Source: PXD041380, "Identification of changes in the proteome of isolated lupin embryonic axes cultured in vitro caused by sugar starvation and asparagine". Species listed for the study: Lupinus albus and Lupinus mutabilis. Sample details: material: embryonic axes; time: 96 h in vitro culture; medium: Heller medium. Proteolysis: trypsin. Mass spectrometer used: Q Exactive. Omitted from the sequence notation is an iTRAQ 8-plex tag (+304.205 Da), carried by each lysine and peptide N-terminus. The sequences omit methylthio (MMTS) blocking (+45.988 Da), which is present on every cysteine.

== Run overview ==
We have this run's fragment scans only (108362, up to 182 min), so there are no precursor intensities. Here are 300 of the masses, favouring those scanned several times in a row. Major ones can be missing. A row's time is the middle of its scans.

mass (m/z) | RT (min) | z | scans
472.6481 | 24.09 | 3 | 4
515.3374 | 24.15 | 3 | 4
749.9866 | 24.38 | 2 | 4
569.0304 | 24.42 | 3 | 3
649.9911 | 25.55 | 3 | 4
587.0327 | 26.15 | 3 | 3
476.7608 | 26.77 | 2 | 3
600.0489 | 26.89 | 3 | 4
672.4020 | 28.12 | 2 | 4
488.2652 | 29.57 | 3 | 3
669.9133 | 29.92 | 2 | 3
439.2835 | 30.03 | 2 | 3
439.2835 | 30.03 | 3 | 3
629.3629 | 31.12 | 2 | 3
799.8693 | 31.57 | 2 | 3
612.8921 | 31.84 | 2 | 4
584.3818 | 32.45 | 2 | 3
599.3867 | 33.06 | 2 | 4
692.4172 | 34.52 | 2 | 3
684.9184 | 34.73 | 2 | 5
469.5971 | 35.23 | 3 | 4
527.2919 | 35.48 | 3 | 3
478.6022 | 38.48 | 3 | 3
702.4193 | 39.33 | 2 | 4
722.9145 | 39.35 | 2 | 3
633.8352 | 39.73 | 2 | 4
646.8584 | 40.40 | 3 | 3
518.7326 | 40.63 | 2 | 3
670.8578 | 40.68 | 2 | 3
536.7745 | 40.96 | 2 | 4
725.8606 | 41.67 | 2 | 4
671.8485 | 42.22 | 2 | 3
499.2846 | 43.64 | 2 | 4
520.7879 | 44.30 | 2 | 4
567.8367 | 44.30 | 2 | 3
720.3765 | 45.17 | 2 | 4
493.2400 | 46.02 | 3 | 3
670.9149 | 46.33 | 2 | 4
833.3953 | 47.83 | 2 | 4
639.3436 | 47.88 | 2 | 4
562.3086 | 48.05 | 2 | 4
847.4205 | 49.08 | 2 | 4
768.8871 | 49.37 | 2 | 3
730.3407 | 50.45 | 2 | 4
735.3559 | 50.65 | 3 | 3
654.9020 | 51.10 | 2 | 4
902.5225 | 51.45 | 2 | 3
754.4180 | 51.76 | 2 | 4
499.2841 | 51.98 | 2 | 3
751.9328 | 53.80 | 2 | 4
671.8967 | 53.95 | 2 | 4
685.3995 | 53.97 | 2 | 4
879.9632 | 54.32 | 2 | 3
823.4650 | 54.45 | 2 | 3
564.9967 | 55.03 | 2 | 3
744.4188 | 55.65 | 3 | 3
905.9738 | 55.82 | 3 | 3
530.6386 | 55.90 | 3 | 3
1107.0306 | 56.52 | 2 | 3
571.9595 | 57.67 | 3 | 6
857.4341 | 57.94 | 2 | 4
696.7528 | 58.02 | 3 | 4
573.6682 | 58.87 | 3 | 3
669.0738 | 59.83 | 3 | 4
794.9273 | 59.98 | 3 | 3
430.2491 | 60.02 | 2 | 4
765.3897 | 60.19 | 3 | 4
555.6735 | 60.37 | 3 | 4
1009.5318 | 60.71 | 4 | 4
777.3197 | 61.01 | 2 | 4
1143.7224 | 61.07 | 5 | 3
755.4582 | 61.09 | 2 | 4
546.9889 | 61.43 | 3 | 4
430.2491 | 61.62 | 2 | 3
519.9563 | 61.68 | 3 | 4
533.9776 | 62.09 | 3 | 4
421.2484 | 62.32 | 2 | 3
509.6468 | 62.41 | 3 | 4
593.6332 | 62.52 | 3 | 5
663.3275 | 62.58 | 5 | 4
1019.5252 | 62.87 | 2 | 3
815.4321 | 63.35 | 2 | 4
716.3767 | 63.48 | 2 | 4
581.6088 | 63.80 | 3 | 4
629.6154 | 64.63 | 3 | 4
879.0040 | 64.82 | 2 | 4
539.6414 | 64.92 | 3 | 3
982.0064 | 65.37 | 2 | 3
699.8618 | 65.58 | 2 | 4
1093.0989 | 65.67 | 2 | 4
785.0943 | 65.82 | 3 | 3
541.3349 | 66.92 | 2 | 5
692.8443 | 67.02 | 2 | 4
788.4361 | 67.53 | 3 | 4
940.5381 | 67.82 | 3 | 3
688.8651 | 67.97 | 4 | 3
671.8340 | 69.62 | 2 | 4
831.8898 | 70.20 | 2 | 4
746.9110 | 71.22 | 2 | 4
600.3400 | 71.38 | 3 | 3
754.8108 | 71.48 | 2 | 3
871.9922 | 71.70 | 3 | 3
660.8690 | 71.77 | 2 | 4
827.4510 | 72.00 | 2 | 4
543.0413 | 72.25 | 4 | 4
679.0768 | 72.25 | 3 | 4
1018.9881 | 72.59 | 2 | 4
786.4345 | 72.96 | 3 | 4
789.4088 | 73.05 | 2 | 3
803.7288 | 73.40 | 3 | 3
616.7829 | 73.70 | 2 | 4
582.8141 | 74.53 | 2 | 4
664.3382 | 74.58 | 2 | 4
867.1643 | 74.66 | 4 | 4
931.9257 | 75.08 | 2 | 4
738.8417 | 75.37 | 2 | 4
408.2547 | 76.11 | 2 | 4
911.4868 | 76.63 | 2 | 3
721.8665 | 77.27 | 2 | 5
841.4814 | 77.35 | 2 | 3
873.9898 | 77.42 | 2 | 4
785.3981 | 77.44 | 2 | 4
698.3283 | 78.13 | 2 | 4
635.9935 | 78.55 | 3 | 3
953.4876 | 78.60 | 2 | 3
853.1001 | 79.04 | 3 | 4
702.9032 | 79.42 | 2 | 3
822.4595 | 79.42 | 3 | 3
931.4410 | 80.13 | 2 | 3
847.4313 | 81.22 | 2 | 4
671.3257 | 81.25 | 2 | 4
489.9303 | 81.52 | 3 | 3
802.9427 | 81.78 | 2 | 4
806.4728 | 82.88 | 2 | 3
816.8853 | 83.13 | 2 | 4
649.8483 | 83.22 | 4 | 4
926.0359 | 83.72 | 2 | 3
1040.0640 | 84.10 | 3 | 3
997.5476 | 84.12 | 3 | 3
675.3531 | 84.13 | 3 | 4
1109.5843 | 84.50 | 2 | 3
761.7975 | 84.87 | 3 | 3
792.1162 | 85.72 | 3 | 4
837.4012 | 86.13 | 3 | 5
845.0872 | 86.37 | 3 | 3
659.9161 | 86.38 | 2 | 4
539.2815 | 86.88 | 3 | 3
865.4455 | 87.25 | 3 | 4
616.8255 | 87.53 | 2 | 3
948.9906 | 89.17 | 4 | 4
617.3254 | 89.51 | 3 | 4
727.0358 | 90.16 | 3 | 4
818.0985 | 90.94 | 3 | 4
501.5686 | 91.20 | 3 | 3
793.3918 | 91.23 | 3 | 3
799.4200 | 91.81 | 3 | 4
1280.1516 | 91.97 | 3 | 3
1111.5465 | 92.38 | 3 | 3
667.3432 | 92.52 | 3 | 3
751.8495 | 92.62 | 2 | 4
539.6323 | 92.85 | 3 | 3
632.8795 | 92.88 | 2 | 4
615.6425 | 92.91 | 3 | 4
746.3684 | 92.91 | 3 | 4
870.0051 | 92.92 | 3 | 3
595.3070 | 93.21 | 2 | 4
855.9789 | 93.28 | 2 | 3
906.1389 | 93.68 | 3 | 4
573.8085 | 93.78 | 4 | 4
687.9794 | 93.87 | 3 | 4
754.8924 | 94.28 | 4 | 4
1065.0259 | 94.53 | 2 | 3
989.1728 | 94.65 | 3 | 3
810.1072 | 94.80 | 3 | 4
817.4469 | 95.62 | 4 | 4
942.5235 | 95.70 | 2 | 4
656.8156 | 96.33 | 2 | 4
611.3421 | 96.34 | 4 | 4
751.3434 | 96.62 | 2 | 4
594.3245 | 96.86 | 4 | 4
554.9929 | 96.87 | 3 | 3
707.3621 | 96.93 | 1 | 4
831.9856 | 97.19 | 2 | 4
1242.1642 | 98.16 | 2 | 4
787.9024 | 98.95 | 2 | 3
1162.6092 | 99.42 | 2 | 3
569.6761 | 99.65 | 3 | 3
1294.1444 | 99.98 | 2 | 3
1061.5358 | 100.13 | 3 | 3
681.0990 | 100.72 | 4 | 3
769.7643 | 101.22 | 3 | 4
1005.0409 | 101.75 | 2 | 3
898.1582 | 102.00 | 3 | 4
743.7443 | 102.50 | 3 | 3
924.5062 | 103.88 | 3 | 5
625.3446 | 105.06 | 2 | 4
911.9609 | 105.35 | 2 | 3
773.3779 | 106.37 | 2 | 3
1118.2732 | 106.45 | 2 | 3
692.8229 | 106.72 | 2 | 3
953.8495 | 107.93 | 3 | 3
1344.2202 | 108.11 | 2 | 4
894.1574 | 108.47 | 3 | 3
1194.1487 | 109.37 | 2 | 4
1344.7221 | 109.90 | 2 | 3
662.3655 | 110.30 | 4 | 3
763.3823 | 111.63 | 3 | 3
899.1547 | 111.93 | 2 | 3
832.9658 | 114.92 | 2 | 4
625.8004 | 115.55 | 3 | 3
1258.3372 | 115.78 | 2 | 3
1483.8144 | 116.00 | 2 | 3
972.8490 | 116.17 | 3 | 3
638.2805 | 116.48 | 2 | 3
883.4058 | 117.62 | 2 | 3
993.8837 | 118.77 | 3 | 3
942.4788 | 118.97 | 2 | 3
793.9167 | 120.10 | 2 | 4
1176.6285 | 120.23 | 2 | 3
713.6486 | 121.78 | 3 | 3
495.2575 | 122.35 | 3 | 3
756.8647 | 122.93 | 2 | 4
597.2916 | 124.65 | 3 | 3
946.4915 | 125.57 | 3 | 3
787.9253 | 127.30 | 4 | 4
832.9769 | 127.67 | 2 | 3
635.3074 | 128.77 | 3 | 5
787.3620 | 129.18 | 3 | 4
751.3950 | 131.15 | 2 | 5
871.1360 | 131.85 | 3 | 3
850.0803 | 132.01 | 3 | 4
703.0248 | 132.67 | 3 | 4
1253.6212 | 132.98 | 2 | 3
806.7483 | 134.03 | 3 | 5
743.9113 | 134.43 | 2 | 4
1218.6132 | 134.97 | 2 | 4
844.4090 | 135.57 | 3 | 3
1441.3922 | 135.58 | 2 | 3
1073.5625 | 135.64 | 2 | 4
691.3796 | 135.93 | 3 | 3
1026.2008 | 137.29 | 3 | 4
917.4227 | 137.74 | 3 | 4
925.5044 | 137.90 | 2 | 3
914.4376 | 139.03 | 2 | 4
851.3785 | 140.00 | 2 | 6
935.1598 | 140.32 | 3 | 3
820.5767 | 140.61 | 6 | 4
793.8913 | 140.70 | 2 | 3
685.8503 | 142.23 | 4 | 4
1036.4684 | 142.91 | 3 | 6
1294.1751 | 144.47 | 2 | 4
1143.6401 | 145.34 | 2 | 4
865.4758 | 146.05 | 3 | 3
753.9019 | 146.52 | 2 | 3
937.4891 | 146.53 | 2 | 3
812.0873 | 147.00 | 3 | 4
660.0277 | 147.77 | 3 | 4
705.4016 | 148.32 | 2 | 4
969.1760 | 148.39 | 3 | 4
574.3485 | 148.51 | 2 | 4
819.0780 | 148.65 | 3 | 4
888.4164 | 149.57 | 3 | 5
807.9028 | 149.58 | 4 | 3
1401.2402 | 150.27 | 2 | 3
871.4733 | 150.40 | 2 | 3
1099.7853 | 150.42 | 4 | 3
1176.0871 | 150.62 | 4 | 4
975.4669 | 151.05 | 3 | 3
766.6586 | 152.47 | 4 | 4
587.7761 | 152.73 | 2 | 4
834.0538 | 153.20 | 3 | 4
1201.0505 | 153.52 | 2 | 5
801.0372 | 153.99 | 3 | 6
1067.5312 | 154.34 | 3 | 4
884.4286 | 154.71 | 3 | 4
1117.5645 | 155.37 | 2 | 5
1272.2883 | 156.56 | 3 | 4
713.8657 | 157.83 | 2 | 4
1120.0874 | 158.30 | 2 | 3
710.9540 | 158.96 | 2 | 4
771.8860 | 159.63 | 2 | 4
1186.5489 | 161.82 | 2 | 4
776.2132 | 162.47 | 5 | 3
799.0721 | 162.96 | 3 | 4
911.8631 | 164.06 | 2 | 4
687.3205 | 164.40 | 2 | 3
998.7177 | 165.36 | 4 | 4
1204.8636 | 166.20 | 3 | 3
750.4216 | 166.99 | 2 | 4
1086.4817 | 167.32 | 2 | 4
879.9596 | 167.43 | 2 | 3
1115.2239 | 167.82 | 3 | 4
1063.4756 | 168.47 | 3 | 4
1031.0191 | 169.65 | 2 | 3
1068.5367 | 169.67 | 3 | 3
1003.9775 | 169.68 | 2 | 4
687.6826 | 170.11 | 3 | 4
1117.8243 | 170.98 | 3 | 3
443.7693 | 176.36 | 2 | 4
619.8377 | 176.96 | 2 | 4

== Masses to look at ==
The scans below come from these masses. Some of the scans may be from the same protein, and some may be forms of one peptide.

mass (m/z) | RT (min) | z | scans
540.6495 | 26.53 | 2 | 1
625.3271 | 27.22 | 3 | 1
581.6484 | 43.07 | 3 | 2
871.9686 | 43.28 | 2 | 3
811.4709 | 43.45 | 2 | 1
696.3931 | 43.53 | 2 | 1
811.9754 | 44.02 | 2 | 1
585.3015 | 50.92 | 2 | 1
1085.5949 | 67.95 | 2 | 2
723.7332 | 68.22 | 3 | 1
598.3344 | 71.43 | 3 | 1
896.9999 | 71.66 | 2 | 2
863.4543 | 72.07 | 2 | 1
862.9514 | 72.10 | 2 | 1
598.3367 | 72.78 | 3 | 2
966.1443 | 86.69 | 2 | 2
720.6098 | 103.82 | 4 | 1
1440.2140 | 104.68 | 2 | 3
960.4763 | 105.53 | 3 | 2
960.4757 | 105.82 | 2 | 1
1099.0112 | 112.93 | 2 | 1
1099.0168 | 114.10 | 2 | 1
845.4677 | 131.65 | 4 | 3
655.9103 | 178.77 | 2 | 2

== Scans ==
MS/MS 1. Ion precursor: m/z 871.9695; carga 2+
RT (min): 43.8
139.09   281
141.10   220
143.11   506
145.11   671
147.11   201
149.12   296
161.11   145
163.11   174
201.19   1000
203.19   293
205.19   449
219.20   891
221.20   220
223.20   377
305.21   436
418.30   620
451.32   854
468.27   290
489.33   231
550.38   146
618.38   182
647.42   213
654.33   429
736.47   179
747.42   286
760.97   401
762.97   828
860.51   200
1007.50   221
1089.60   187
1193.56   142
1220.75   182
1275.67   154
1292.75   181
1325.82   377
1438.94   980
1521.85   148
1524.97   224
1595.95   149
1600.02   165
Rank 1: YADSHEWVK 99%
From: Glycine cleavage system H protein (Lalb_Chr05g0219671, A0A6A5ML74, Lupinus albus)
Assigned peaks: 451.32: y1, 305.21: tag ion, 654.33: b3, 468.27: b1, 1089.60: y6, 736.47: y3, 1275.67: y8, 550.38: y2, 1193.56: b7

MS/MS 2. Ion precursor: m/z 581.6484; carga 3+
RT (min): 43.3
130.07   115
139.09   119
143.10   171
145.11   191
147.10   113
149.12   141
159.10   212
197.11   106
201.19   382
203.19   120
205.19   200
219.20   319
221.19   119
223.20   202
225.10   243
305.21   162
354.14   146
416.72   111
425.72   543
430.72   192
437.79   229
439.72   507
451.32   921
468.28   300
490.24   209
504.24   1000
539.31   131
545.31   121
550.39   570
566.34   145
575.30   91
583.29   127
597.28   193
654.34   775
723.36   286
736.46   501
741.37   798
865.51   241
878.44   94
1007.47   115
The same neutral mass as scan 1, at another charge and at about the same time. Recurring here: that scan's b1, b3, y1, y2 and y3.
Rank 1: YADSHEWVK 99%
From: Glycine cleavage system H protein (Lalb_Chr05g0219671, A0A6A5ML74, Lupinus albus)
Assigned peaks: 504.24: b6++, 451.32: y1, 741.37: b4, 654.34: b3, 550.39: y2, 439.72: b5++, 736.46: y3, 468.28: b1, 723.36: b4-H2O, 865.51: y4, 597.28: b7++, 430.72: b5-H2O++, 305.21: tag ion, 354.14: internal SHE, 539.31: b2, 545.31: y6++, 1007.47: b6, 878.44: b5

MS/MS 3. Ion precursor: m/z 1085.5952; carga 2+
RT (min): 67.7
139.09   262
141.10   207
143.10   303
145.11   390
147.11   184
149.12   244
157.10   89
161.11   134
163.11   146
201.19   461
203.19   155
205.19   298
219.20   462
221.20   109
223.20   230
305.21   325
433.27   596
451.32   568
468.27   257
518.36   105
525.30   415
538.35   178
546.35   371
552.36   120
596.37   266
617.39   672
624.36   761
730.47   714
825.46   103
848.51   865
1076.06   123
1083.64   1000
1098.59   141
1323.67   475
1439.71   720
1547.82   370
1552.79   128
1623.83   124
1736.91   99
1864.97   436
Rank 1: QLALPEDSSVTGESK via the M+1 peak 99%
From: Acyl carrier protein (LLUT_LOCUS8300, A0AAV1WD05, Lupinus luteus)
Assigned peaks: 1439.71: y11, 730.47: b4, 617.39: b3, 433.27: b1, 451.32: y1, 546.35: b2, 305.21: tag ion, 538.35: y2, 1098.59: y8, 1552.79: y12, 1623.83: y13, 518.36: a2, 825.46: y5, 1736.91: y14

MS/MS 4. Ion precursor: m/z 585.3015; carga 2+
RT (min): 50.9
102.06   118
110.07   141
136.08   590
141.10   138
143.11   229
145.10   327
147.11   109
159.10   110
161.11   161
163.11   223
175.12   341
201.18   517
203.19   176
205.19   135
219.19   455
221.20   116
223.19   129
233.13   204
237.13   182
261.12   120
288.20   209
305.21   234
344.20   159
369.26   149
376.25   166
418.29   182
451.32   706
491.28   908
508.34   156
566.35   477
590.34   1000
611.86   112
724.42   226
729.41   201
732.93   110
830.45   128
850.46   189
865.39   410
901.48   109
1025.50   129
Rank 1: GEECIIR 90%
From: Putative PH domain-containing protein (Lalb_Chr14g0367411, A0A6A4PDL7, Lupinus albus)
Assigned peaks: 491.28: b2, 175.12: y1, 305.21: tag ion, 288.20: y2
Likely also present: ADVPYATYDK (3+), giving 451.32: y1, 566.35: y2, 590.34: b3, 729.41: y3, 830.45: y4, 850.46: b5

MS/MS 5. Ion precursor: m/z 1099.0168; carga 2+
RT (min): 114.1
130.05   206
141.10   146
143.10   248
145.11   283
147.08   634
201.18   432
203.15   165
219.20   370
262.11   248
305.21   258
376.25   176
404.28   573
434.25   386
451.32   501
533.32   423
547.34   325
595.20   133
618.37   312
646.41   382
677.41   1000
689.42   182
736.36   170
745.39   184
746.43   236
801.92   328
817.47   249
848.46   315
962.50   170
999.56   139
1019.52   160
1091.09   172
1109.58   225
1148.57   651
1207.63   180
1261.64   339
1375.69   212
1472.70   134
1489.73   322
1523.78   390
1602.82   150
Rank 1: VELSDNGELNNLMDSDQ 99%
From: Glycine cleavage system H protein (Lalb_Chr05g0219671, A0A6A5ML74, Lupinus albus)
Assigned peaks: 1148.57: b8, 404.28: b1, 533.32: b2, 646.41: b3, 1261.64: b9, 1489.73: b11, 848.46: b5, 305.21: tag ion, 262.11: y2, 1375.69: b10, 130.05: y1-NH3, 962.50: b6, 1019.52: b7, 1602.82: b12, 1472.70: b11-NH3, 595.20: y5

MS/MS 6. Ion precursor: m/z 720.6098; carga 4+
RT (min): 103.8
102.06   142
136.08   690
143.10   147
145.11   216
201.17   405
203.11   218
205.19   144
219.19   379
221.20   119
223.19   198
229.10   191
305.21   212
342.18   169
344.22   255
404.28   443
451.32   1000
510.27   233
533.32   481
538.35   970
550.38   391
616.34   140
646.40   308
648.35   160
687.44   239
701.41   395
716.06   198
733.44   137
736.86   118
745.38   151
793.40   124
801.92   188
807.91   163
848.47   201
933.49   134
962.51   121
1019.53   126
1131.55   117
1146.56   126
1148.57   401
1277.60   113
Compared with scan 5, the neutral mass is about 682.39 Da heavier. The peaks in common include scan 5's b1, b2, b3, b5, b6, b7 and b8. Moved by the same mass: that scan's y5 to 1277.60 (y8 here).
Rank 1: VELSDNGELNNLMDSDQYSK 99%
From: Glycine cleavage system H protein (Lalb_Chr05g0219671, A0A6A5ML74, Lupinus albus)
Assigned peaks: 451.32: y1, 538.35: y2, 533.32: b2, 404.28: b1, 1148.57: b8, 701.41: y3, 646.40: b3, 305.21: tag ion, 848.47: b5, 733.44: b4, 1146.56: y7, 1019.53: b7, 962.51: b6, 1131.55: b8-NH3, 1277.60: y8

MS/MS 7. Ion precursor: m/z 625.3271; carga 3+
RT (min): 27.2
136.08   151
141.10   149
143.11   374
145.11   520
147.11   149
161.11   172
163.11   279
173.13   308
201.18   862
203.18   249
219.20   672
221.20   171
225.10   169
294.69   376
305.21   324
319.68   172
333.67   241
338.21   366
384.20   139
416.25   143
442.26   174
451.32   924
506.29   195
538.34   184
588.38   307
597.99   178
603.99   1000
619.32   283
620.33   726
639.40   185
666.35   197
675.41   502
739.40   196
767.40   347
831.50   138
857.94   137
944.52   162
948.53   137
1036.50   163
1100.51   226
Rank 1: SNNFM[Oxidation]EGVSHK 99%
From: V-type proton ATPase subunit C (Lalb_Chr14g0363981, A0A6A4PEI4, Lupinus albus)
Assigned peaks: 603.99: precursor-CH4SO+++, 451.32: y1, 620.33: b3, 675.41: y3, 294.69: y2++, 338.21: y3++, 767.40: b4, 305.21: tag ion, 588.38: y2, 619.32: precursor-H2O+++, 1100.51: b7, 739.40: a4, 506.29: b2, 1036.50: b7-CH4SO, 416.25: y5++, 831.50: y5

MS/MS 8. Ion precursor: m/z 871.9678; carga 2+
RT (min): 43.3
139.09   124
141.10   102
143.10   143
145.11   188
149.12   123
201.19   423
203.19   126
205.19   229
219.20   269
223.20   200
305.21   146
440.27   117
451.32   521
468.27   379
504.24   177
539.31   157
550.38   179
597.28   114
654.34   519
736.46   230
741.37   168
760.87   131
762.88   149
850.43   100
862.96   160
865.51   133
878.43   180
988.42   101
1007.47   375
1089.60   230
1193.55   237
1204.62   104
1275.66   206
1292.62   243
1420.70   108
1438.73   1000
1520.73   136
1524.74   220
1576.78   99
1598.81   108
Same neutral mass as scan 2, in a different charge state and at about the same time. Shared peaks include that scan's b5, b6, b6++, b7++, y1, y2, y3 and y4.
Rank 1: YADSHEWVK 99%
From: Glycine cleavage system H protein (Lalb_Chr05g0219671, A0A6A5ML74, Lupinus albus)
Assigned peaks: 451.32: y1, 654.34: b3, 468.27: b1, 1007.47: b6, 1292.62: b8, 1193.55: b7, 1089.60: y6, 736.46: y3, 1275.66: y8, 878.43: b5, 550.38: y2, 504.24: b6++, 741.37: b4, 862.96: precursor-H2O++, 305.21: tag ion, 865.51: y4, 597.28: b7++, 1204.62: y7, 850.43: a5

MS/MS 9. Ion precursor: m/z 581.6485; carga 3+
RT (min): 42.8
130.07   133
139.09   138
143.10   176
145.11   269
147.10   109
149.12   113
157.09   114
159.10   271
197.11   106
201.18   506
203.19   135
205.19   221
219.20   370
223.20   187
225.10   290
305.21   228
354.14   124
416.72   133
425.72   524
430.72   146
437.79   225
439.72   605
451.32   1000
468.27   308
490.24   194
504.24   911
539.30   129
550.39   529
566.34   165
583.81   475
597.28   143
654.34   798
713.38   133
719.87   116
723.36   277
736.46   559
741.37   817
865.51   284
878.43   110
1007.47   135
The same precursor as scan 2. The peaks in common include that scan's b5, b6, b6++, b7++, y1, y2, y3 and y4.
Rank 1: YADSHEWVK 99%
From: Glycine cleavage system H protein (Lalb_Chr05g0219671, A0A6A5ML74, Lupinus albus)
Assigned peaks: 451.32: y1, 504.24: b6++, 741.37: b4, 654.34: b3, 736.46: y3, 550.39: y2, 468.27: b1, 865.51: y4, 723.36: b4-H2O, 305.21: tag ion, 430.72: b5-H2O++, 597.28: b7++, 1007.47: b6, 713.38: a4, 354.14: internal SHE, 878.43: b5

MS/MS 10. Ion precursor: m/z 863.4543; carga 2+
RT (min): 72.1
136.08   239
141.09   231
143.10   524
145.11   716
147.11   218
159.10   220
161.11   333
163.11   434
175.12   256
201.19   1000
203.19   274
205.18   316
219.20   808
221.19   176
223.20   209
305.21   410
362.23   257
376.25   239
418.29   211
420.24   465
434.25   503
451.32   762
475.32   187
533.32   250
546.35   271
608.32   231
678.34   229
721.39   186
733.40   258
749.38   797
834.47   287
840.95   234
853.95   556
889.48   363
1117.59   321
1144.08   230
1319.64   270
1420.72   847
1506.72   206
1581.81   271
Rank 1: TSDLDELGVTSGAR via the M+1 peak 70%
From: HECT-type E3 ubiquitin transferase (Lalb_Chr03g0025151, A0A6A4QUA8, Lupinus albus), if the peptide is right
Assigned peaks: 853.95: precursor-H2O++, 305.21: tag ion, 889.48: y9, 1117.59: y11, 1319.64: y13, 175.12: y1, 608.32: b3

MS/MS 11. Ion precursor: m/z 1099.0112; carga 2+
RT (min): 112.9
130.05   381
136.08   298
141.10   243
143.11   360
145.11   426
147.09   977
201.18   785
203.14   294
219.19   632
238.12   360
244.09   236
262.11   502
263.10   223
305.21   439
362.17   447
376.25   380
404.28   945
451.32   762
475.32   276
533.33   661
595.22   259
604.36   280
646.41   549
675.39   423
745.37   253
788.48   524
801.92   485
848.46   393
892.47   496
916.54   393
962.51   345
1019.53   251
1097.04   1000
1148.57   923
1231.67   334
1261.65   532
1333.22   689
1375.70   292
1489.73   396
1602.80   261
The same precursor as scan 5. Recurring here: scan 5's b6, b7, b8, b9, b10, b11, b12 and y2.
Rank 1: VELSDNGELNNLMDSDQ 99%
From: Glycine cleavage system H protein (Lalb_Chr05g0219671, A0A6A5ML74, Lupinus albus)
Assigned peaks: 404.28: b1, 1148.57: b8, 533.33: b2, 646.41: b3, 1261.65: b9, 262.11: y2, 305.21: tag ion, 1489.73: b11, 848.46: b5, 130.05: y1-NH3, 962.51: b6, 1375.70: b10, 1602.80: b12, 1019.53: b7, 244.09: y2-H2O

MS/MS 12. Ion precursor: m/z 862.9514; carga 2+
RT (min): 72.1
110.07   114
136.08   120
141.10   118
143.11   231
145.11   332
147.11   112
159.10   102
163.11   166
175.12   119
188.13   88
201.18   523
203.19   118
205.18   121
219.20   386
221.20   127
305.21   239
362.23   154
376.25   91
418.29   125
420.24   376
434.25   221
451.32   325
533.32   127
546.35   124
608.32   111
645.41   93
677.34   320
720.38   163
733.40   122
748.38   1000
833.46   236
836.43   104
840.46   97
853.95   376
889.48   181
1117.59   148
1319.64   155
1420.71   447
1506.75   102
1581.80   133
Rank 1: TSDLDELGVTSGAR 90%
From: HECT-type E3 ubiquitin transferase (Lalb_Chr03g0025151, A0A6A4QUA8, Lupinus albus)
Assigned peaks: 853.95: precursor-H2O++, 305.21: tag ion, 889.48: y9, 1319.64: y13, 1117.59: y11, 175.12: y1, 608.32: b3, 836.43: b5

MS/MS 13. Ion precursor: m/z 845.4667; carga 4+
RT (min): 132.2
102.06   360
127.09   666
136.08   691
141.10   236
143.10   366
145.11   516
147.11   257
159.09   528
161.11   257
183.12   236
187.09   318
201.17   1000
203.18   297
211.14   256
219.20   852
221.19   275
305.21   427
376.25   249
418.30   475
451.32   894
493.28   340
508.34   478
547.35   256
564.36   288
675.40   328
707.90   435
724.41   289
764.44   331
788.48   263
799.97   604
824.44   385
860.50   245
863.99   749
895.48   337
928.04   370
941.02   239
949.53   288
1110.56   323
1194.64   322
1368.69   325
Rank 1: unknown

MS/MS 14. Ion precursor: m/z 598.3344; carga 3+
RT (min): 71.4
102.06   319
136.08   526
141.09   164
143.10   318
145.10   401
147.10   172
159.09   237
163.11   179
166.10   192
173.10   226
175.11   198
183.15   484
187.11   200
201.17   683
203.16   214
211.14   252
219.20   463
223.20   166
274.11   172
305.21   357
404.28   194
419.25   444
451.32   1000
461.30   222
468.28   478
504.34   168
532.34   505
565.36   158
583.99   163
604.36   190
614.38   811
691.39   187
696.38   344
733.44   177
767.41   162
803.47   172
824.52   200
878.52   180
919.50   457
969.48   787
Rank 1: YEVTGDPLYK 98%
From: Putative non-reducing end beta-L-arabinofuranosidase (Lalb_Chr03g0026271, A0A6A4QSR0, Lupinus albus)
Assigned peaks: 451.32: y1, 614.38: y2, 969.48: b6, 468.28: b1, 305.21: tag ion, 696.38: b3, 824.52: y4

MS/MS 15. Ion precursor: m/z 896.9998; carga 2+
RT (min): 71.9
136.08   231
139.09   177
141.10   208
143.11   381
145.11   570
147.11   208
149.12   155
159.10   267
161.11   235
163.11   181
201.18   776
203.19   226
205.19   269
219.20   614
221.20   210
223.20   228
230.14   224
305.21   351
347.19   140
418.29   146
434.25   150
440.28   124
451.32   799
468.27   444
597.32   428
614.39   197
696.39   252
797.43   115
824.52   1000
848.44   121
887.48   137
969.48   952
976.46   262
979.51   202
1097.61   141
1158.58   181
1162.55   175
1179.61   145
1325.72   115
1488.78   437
The same neutral mass as scan 14, in a different charge state and at about the same time. Recurring here: scan 14's b1, b3, b6, y1, y2 and y4.
Rank 1: YEVTGDPLYK 99%
From: Putative non-reducing end beta-L-arabinofuranosidase (Lalb_Chr03g0026271, A0A6A4QSR0, Lupinus albus)
Assigned peaks: 824.52: y4, 969.48: b6, 451.32: y1, 468.27: b1, 597.32: b2, 305.21: tag ion, 696.39: b3, 614.39: y2, 1179.61: b8, 1097.61: y7, 440.28: a1, 1325.72: y9, 797.43: b4

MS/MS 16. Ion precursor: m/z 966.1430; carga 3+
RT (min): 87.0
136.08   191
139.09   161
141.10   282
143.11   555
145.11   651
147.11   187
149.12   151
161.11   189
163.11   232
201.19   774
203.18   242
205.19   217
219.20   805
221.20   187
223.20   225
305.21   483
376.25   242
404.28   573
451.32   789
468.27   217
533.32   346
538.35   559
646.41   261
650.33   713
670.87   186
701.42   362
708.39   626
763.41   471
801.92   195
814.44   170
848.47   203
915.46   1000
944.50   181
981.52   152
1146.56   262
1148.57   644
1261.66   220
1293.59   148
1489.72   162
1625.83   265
Rank 1: VELSDNGELNNLM[Oxidation]DSDQYSK via the M+1 peak 99%
From: Glycine cleavage system H protein (Lalb_Chr05g0219671, A0A6A5ML74, Lupinus albus)
Assigned peaks: 451.32: y1, 1148.57: b8, 404.28: b1, 538.35: y2, 305.21: tag ion, 701.42: y3, 533.32: b2, 1146.56: y7, 646.41: b3, 1261.66: b9, 848.47: b5, 944.50: y5, 1293.59: y8

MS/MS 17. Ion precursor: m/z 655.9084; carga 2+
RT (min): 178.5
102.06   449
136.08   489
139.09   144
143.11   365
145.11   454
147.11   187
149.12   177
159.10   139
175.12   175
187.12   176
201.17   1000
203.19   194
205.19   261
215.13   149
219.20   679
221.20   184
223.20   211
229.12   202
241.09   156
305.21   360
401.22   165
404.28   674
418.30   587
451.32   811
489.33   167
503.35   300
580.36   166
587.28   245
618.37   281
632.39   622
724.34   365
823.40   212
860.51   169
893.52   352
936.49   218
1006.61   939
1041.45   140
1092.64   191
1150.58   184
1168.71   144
Rank 1: no confident match
A peptide near this m/z would explain some peaks: VVELQEELDIDVLVHGEPER (4+), giving 401.22: y3, 503.35: b2, 587.28: y5, 632.39: b3, 724.34: y6, 823.40: y7, 936.49: y8

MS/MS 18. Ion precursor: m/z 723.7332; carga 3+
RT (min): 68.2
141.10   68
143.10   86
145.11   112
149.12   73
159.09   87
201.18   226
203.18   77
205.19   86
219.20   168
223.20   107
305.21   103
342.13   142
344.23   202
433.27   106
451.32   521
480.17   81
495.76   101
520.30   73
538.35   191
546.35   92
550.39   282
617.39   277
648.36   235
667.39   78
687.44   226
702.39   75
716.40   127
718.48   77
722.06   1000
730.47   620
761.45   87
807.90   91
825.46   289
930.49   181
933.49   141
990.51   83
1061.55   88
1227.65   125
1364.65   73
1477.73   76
Rank 1: QLALPEDSSVTGESK 99%
From: Acyl carrier protein (LLUT_LOCUS8300, A0AAV1WD05, Lupinus luteus)
Assigned peaks: 730.47: b4, 451.32: y1, 825.46: y5, 617.39: b3, 538.35: y2, 1227.65: b9-H2O, 433.27: b1, 305.21: tag ion, 546.35: b2, 667.39: y3

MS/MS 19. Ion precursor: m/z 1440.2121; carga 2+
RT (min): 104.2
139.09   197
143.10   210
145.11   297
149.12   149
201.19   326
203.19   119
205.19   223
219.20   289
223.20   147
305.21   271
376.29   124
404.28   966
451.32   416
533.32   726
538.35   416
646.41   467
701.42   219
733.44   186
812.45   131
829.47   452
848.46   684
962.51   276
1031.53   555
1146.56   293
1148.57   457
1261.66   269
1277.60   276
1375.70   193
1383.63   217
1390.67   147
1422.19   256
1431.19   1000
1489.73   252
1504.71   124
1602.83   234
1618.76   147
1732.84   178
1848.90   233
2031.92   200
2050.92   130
Same neutral mass as scan 6, at another charge and at about the same time. The peaks in common include scan 6's b5, b6, b8, y1, y2, y3, y7 and y8.
Rank 1: VELSDNGELNNLMDSDQYSK 99%
From: Glycine cleavage system H protein (Lalb_Chr05g0219671, A0A6A5ML74, Lupinus albus)
Assigned peaks: 1431.19: precursor-H2O++, 404.28: b1, 533.32: b2, 848.46: b5, 1031.53: y6, 646.41: b3, 1148.57: b8, 829.47: y4, 451.32: y1, 538.35: y2, 1146.56: y7, 1277.60: y8, 962.51: b6, 305.21: tag ion, 1261.66: b9, 1489.73: b11, 1602.83: b12, 1848.90: b14, 701.42: y3, 1375.70: b10, 733.44: b4, 1390.67: y9, 1618.76: y11, 812.45: y4-NH3, 376.29: a1, 1504.71: y10

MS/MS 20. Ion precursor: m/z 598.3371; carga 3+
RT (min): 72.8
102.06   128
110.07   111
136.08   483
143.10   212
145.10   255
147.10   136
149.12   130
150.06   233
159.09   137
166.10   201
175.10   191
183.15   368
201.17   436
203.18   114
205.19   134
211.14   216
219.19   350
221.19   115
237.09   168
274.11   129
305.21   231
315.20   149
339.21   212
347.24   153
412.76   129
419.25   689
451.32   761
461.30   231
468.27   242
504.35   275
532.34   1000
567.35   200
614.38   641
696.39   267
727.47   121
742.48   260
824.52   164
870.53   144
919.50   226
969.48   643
Same neutral mass as scan 15, in a different charge state. Recurring here: scan 15's b1, b3, b6, y1, y2 and y4.
Rank 1: YEVTGDPLYK 98%
From: Putative non-reducing end beta-L-arabinofuranosidase (Lalb_Chr03g0026271, A0A6A4QSR0, Lupinus albus)
Assigned peaks: 451.32: y1, 969.48: b6, 614.38: y2, 696.39: b3, 468.27: b1, 305.21: tag ion, 824.52: y4, 412.76: y4++, 274.11: internal TGD, 102.06: immonium E, 727.47: y3

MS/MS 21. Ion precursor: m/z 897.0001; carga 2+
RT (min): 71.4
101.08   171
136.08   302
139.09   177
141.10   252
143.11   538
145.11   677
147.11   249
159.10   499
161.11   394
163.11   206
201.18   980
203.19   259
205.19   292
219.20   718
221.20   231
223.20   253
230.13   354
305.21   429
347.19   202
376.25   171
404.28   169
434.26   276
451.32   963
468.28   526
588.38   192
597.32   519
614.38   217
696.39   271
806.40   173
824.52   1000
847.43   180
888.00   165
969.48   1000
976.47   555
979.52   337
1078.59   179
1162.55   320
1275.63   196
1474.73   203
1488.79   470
The same precursor as scan 15. Recurring here: scan 15's b1, b2, b3, b6, y1, y2 and y4.
Rank 1: YEVTGDPLYK 99%
From: Putative non-reducing end beta-L-arabinofuranosidase (Lalb_Chr03g0026271, A0A6A4QSR0, Lupinus albus)
Assigned peaks: 824.52: y4, 969.48: b6, 451.32: y1, 468.28: b1, 597.32: b2, 305.21: tag ion, 696.39: b3, 614.38: y2, 888.00: precursor-H2O++

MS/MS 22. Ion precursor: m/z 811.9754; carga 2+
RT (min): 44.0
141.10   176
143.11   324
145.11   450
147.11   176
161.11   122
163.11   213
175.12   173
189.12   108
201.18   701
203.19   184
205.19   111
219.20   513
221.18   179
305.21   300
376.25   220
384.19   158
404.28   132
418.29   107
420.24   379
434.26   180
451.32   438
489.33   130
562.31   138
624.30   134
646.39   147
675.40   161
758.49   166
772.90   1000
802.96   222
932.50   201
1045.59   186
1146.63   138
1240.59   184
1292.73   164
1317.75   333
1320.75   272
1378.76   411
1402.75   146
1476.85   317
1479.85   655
Rank 1: AILENPNDK via the M+1 peak 25% / DIRVLRFENR via the M+1 peak 10%
From: NADH-cytochrome b5 reductase (Lalb_Chr14g0364971, A0A6A4PBK1, Lupinus albus), if the peptide is right
Assigned peaks (best match): 451.32: y1, 305.21: tag ion, 802.96: precursor-NH3++, 376.25: b1, 489.33: b2

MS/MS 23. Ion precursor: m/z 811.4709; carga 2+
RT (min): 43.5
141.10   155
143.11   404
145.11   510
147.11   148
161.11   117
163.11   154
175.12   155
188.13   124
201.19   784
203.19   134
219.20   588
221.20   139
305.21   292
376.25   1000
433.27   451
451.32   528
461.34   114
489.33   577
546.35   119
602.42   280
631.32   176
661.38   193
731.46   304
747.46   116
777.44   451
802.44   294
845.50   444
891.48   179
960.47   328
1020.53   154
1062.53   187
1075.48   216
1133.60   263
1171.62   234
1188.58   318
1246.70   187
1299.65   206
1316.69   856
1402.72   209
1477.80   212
Rank 1: AILENPNDK 99%
From: NADH-cytochrome b5 reductase (Lalb_Chr14g0364971, A0A6A4PBK1, Lupinus albus)
Assigned peaks: 376.25: b1, 489.33: b2, 451.32: y1, 777.44: y4, 845.50: b5, 731.46: b4, 305.21: tag ion, 602.42: b3, 1133.60: y7, 1171.62: b8, 1246.70: y8, 891.48: y5, 1020.53: y6, 461.34: a2
Likely also present: QIDLSESGPQSR (2+), giving 546.35: b2, 631.32: y6, 661.38: b3, 960.47: y9, 1188.58: y11

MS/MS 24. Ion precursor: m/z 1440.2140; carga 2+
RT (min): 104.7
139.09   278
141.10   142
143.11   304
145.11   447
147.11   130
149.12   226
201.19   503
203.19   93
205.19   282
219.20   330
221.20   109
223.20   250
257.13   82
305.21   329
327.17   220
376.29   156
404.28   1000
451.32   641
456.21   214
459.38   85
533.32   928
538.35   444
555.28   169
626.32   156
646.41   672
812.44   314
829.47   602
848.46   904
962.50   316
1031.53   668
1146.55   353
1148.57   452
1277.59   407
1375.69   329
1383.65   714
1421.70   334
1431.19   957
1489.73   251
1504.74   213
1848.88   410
Same neutral mass as scan 6, in a different charge state. Recurring here: that scan's b3, b5, b6, b8, y1, y2, y7 and y8.
Rank 1: VELSDNGELNNLMDSDQYSK 99%
From: Glycine cleavage system H protein (Lalb_Chr05g0219671, A0A6A5ML74, Lupinus albus)
Assigned peaks: 404.28: b1, 1431.19: precursor-H2O++, 533.32: b2, 848.46: b5, 646.41: b3, 1031.53: y6, 451.32: y1, 829.47: y4, 1148.57: b8, 538.35: y2, 1848.88: b14, 1277.59: y8, 1146.55: y7, 305.21: tag ion, 1375.69: b10, 962.50: b6, 812.44: y4-NH3, 1489.73: b11, 1504.74: y10, 376.29: a1

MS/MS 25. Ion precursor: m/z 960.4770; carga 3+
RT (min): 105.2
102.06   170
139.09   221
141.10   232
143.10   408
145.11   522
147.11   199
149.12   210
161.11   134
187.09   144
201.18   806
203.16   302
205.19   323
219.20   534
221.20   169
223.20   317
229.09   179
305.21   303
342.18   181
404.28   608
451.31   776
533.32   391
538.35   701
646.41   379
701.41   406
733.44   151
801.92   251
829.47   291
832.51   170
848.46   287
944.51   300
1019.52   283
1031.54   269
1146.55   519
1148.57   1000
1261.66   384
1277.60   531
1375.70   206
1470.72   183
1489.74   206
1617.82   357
Same neutral mass as scan 19, in a different charge state. The peaks in common include that scan's b11, y1, y2, y3, y4, y6, y7 and y8.
Rank 1: VELSDNGELNNLMDSDQYSK 99%
From: Glycine cleavage system H protein (Lalb_Chr05g0219671, A0A6A5ML74, Lupinus albus)
Assigned peaks: 1148.57: b8, 451.31: y1, 538.35: y2, 404.28: b1, 1277.60: y8, 1146.55: y7, 701.41: y3, 533.32: b2, 1261.66: b9, 646.41: b3, 305.21: tag ion, 944.51: y5, 829.47: y4, 848.46: b5, 1019.52: b7, 1031.54: y6, 1489.74: b11, 1375.70: b10, 229.09: internal NN, 733.44: b4

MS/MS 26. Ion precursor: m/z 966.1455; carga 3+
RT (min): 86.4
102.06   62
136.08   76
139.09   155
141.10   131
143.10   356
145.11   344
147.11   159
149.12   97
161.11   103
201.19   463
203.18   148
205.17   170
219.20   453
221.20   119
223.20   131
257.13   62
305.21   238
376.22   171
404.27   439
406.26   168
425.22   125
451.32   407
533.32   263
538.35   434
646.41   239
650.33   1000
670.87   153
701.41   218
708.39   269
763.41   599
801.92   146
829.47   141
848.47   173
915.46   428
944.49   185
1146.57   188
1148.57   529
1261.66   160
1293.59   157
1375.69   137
Rank 1: VELSDNGELNNLM[Oxidation]DSDQYSK via the M+1 peak 99%
From: Glycine cleavage system H protein (Lalb_Chr05g0219671, A0A6A5ML74, Lupinus albus)
Assigned peaks: 1148.57: b8, 538.35: y2, 451.32: y1, 533.32: b2, 646.41: b3, 305.21: tag ion, 701.41: y3, 1146.57: y7, 944.49: y5, 848.47: b5, 1261.66: b9, 1293.59: y8, 829.47: y4, 1375.69: b10, 136.08: immonium Y

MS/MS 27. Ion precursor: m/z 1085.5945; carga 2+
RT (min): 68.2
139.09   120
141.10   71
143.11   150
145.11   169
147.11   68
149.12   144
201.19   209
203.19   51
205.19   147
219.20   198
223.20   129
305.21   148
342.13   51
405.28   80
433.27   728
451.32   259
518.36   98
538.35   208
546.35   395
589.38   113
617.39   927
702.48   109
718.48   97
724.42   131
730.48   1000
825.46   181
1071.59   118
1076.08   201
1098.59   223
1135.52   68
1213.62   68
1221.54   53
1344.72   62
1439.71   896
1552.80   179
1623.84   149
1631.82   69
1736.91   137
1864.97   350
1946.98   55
Rank 1: QLALPEDSSVTGESK via the M+1 peak 99%
From: Acyl carrier protein (LLUT_LOCUS8300, A0AAV1WD05, Lupinus luteus)
Assigned peaks: 730.48: b4, 617.39: b3, 1439.71: y11, 433.27: b1, 546.35: b2, 451.32: y1, 1098.59: y8, 538.35: y2, 1076.08: precursor-H2O++, 825.46: y5, 1552.80: y12, 1623.84: y13, 305.21: tag ion, 1736.91: y14, 724.42: y4, 1071.59: b7, 702.48: a4, 518.36: a2, 1213.62: y9, 1344.72: b10, 342.13: internal PED

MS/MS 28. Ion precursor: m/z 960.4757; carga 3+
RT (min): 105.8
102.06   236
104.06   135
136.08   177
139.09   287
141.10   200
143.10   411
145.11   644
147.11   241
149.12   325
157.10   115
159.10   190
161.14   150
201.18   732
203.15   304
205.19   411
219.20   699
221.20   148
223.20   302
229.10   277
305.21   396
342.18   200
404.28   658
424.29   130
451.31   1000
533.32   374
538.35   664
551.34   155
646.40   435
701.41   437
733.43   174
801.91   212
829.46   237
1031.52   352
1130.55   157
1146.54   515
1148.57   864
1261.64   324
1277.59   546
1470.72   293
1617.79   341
The same precursor as scan 25. Recurring here: scan 25's b9, y1, y2, y3, y4, y6, y7 and y8.
Rank 1: VELSDNGELNNLMDSDQYSK 99%
From: Glycine cleavage system H protein (Lalb_Chr05g0219671, A0A6A5ML74, Lupinus albus)
Assigned peaks: 451.31: y1, 1148.57: b8, 538.35: y2, 404.28: b1, 1277.59: y8, 1146.54: y7, 701.41: y3, 646.40: b3, 305.21: tag ion, 533.32: b2, 1031.52: y6, 1261.64: b9, 829.46: y4, 136.08: immonium Y, 733.43: b4, 1130.55: b8-H2O

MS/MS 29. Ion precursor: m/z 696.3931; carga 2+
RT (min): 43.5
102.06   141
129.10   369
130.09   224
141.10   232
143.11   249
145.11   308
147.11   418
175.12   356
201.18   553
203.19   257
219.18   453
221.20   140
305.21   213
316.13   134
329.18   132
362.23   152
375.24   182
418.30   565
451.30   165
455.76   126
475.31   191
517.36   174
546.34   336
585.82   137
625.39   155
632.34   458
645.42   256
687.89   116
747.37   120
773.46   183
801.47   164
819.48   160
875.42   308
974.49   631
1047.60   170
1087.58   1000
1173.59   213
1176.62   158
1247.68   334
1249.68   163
Rank 1: LVQDQESLR 99%
From: V-type proton ATPase subunit C (Lalb_Chr14g0363981, A0A6A4PEI4, Lupinus albus)
Assigned peaks: 1087.58: b7-NH3, 974.49: y8, 418.30: b1, 632.34: y5, 175.12: y1, 875.42: y7, 645.42: b3, 305.21: tag ion, 375.24: y3, 517.36: b2, 747.37: y6, 687.89: precursor-NH3++

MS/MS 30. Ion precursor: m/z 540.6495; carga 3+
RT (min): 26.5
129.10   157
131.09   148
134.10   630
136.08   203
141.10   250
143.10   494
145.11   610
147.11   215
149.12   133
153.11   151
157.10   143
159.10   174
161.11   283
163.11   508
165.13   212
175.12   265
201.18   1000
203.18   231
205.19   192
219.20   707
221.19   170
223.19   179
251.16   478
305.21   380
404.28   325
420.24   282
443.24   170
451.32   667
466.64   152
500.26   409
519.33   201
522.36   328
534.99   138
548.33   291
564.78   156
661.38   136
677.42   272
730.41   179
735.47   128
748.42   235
Rank 1: DQLSHNVAK 99%
From: NADH-cytochrome b5 reductase (Lalb_Chr14g0364971, A0A6A4PBK1, Lupinus albus)
Assigned peaks: 451.32: y1, 500.26: b6++, 305.21: tag ion, 522.36: y2, 420.24: b1, 748.42: b4, 730.41: b4-H2O, 443.24: b5++, 661.38: b3, 735.47: y4

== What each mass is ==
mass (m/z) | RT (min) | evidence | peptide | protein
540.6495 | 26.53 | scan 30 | DQLSHNVAK | NADH-cytochrome b5 reductase (A0A6A4PBK1)
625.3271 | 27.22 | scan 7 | SNNFM[Oxidation]EGVSHK | V-type proton ATPase subunit C (A0A6A4PEI4)
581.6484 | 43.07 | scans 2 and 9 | YADSHEWVK | Glycine cleavage system H protein (A0A6A5ML74)
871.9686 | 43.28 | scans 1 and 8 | YADSHEWVK | Glycine cleavage system H protein (A0A6A5ML74)
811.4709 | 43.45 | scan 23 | AILENPNDK | NADH-cytochrome b5 reductase (A0A6A4PBK1)
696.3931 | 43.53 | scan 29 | LVQDQESLR | V-type proton ATPase subunit C (A0A6A4PEI4)
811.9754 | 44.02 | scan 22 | AILENPNDK via the M+1 peak (only a guess) | NADH-cytochrome b5 reductase (A0A6A4PBK1), if the peptide is right
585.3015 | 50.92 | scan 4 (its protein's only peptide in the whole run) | GEECIIR | Putative PH domain-containing protein (A0A6A4PDL7) (rests on one peptide)
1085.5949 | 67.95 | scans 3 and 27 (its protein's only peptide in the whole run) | QLALPEDSSVTGESK via the M+1 peak | Acyl carrier protein (A0AAV1WD05) (rests on one peptide)
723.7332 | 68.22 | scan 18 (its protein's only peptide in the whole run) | QLALPEDSSVTGESK | Acyl carrier protein (A0AAV1WD05) (rests on one peptide)
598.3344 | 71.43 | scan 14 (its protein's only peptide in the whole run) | YEVTGDPLYK | Putative non-reducing end beta-L-arabinofuranosidase (A0A6A4QSR0) (rests on one peptide)
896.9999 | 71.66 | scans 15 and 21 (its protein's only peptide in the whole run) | YEVTGDPLYK | Putative non-reducing end beta-L-arabinofuranosidase (A0A6A4QSR0) (rests on one peptide)
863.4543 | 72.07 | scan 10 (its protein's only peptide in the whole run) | TSDLDELGVTSGAR via the M+1 peak (uncertain) | HECT-type E3 ubiquitin transferase (A0A6A4QUA8), if the peptide is right (rests on one peptide)
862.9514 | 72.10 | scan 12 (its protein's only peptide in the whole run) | TSDLDELGVTSGAR | HECT-type E3 ubiquitin transferase (A0A6A4QUA8) (rests on one peptide)
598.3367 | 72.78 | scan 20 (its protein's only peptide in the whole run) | YEVTGDPLYK | Putative non-reducing end beta-L-arabinofuranosidase (A0A6A4QSR0) (rests on one peptide)
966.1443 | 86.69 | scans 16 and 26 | VELSDNGELNNLM[Oxidation]DSDQYSK via the M+1 peak | Glycine cleavage system H protein (A0A6A5ML74)
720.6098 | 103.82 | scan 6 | VELSDNGELNNLMDSDQYSK | Glycine cleavage system H protein (A0A6A5ML74)
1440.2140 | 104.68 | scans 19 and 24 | VELSDNGELNNLMDSDQYSK | Glycine cleavage system H protein (A0A6A5ML74)
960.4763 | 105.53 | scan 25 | VELSDNGELNNLMDSDQYSK | Glycine cleavage system H protein (A0A6A5ML74)
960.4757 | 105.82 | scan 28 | VELSDNGELNNLMDSDQYSK | Glycine cleavage system H protein (A0A6A5ML74)
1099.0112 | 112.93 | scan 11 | VELSDNGELNNLMDSDQ | Glycine cleavage system H protein (A0A6A5ML74)
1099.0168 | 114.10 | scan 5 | VELSDNGELNNLMDSDQ | Glycine cleavage system H protein (A0A6A5ML74)
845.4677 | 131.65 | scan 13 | unassigned | -
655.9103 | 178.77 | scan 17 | unassigned | -

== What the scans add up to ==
- Scans 1, 2, 5, 6, 8, 9, 11, 16, 19, 24, 25, 26 and 28: 3 peptides of Glycine cleavage system H protein (Lalb_Chr05g0219671, A0A6A5ML74, Lupinus albus). These scans cover residues 33-41 and 127-146 of its 155 residues.
- Scans 7 and 29: 2 peptides of V-type proton ATPase subunit C (Lalb_Chr14g0363981, A0A6A4PEI4, Lupinus albus). These scans cover residues 62-72 and 267-275 of its 376 residues.
- Scans 23 and 30: 2 peptides of NADH-cytochrome b5 reductase (Lalb_Chr14g0364971, A0A6A4PBK1, Lupinus albus). These scans cover residues 37-45 and 155-163 of its 262 residues. Scan 22 may belong here too.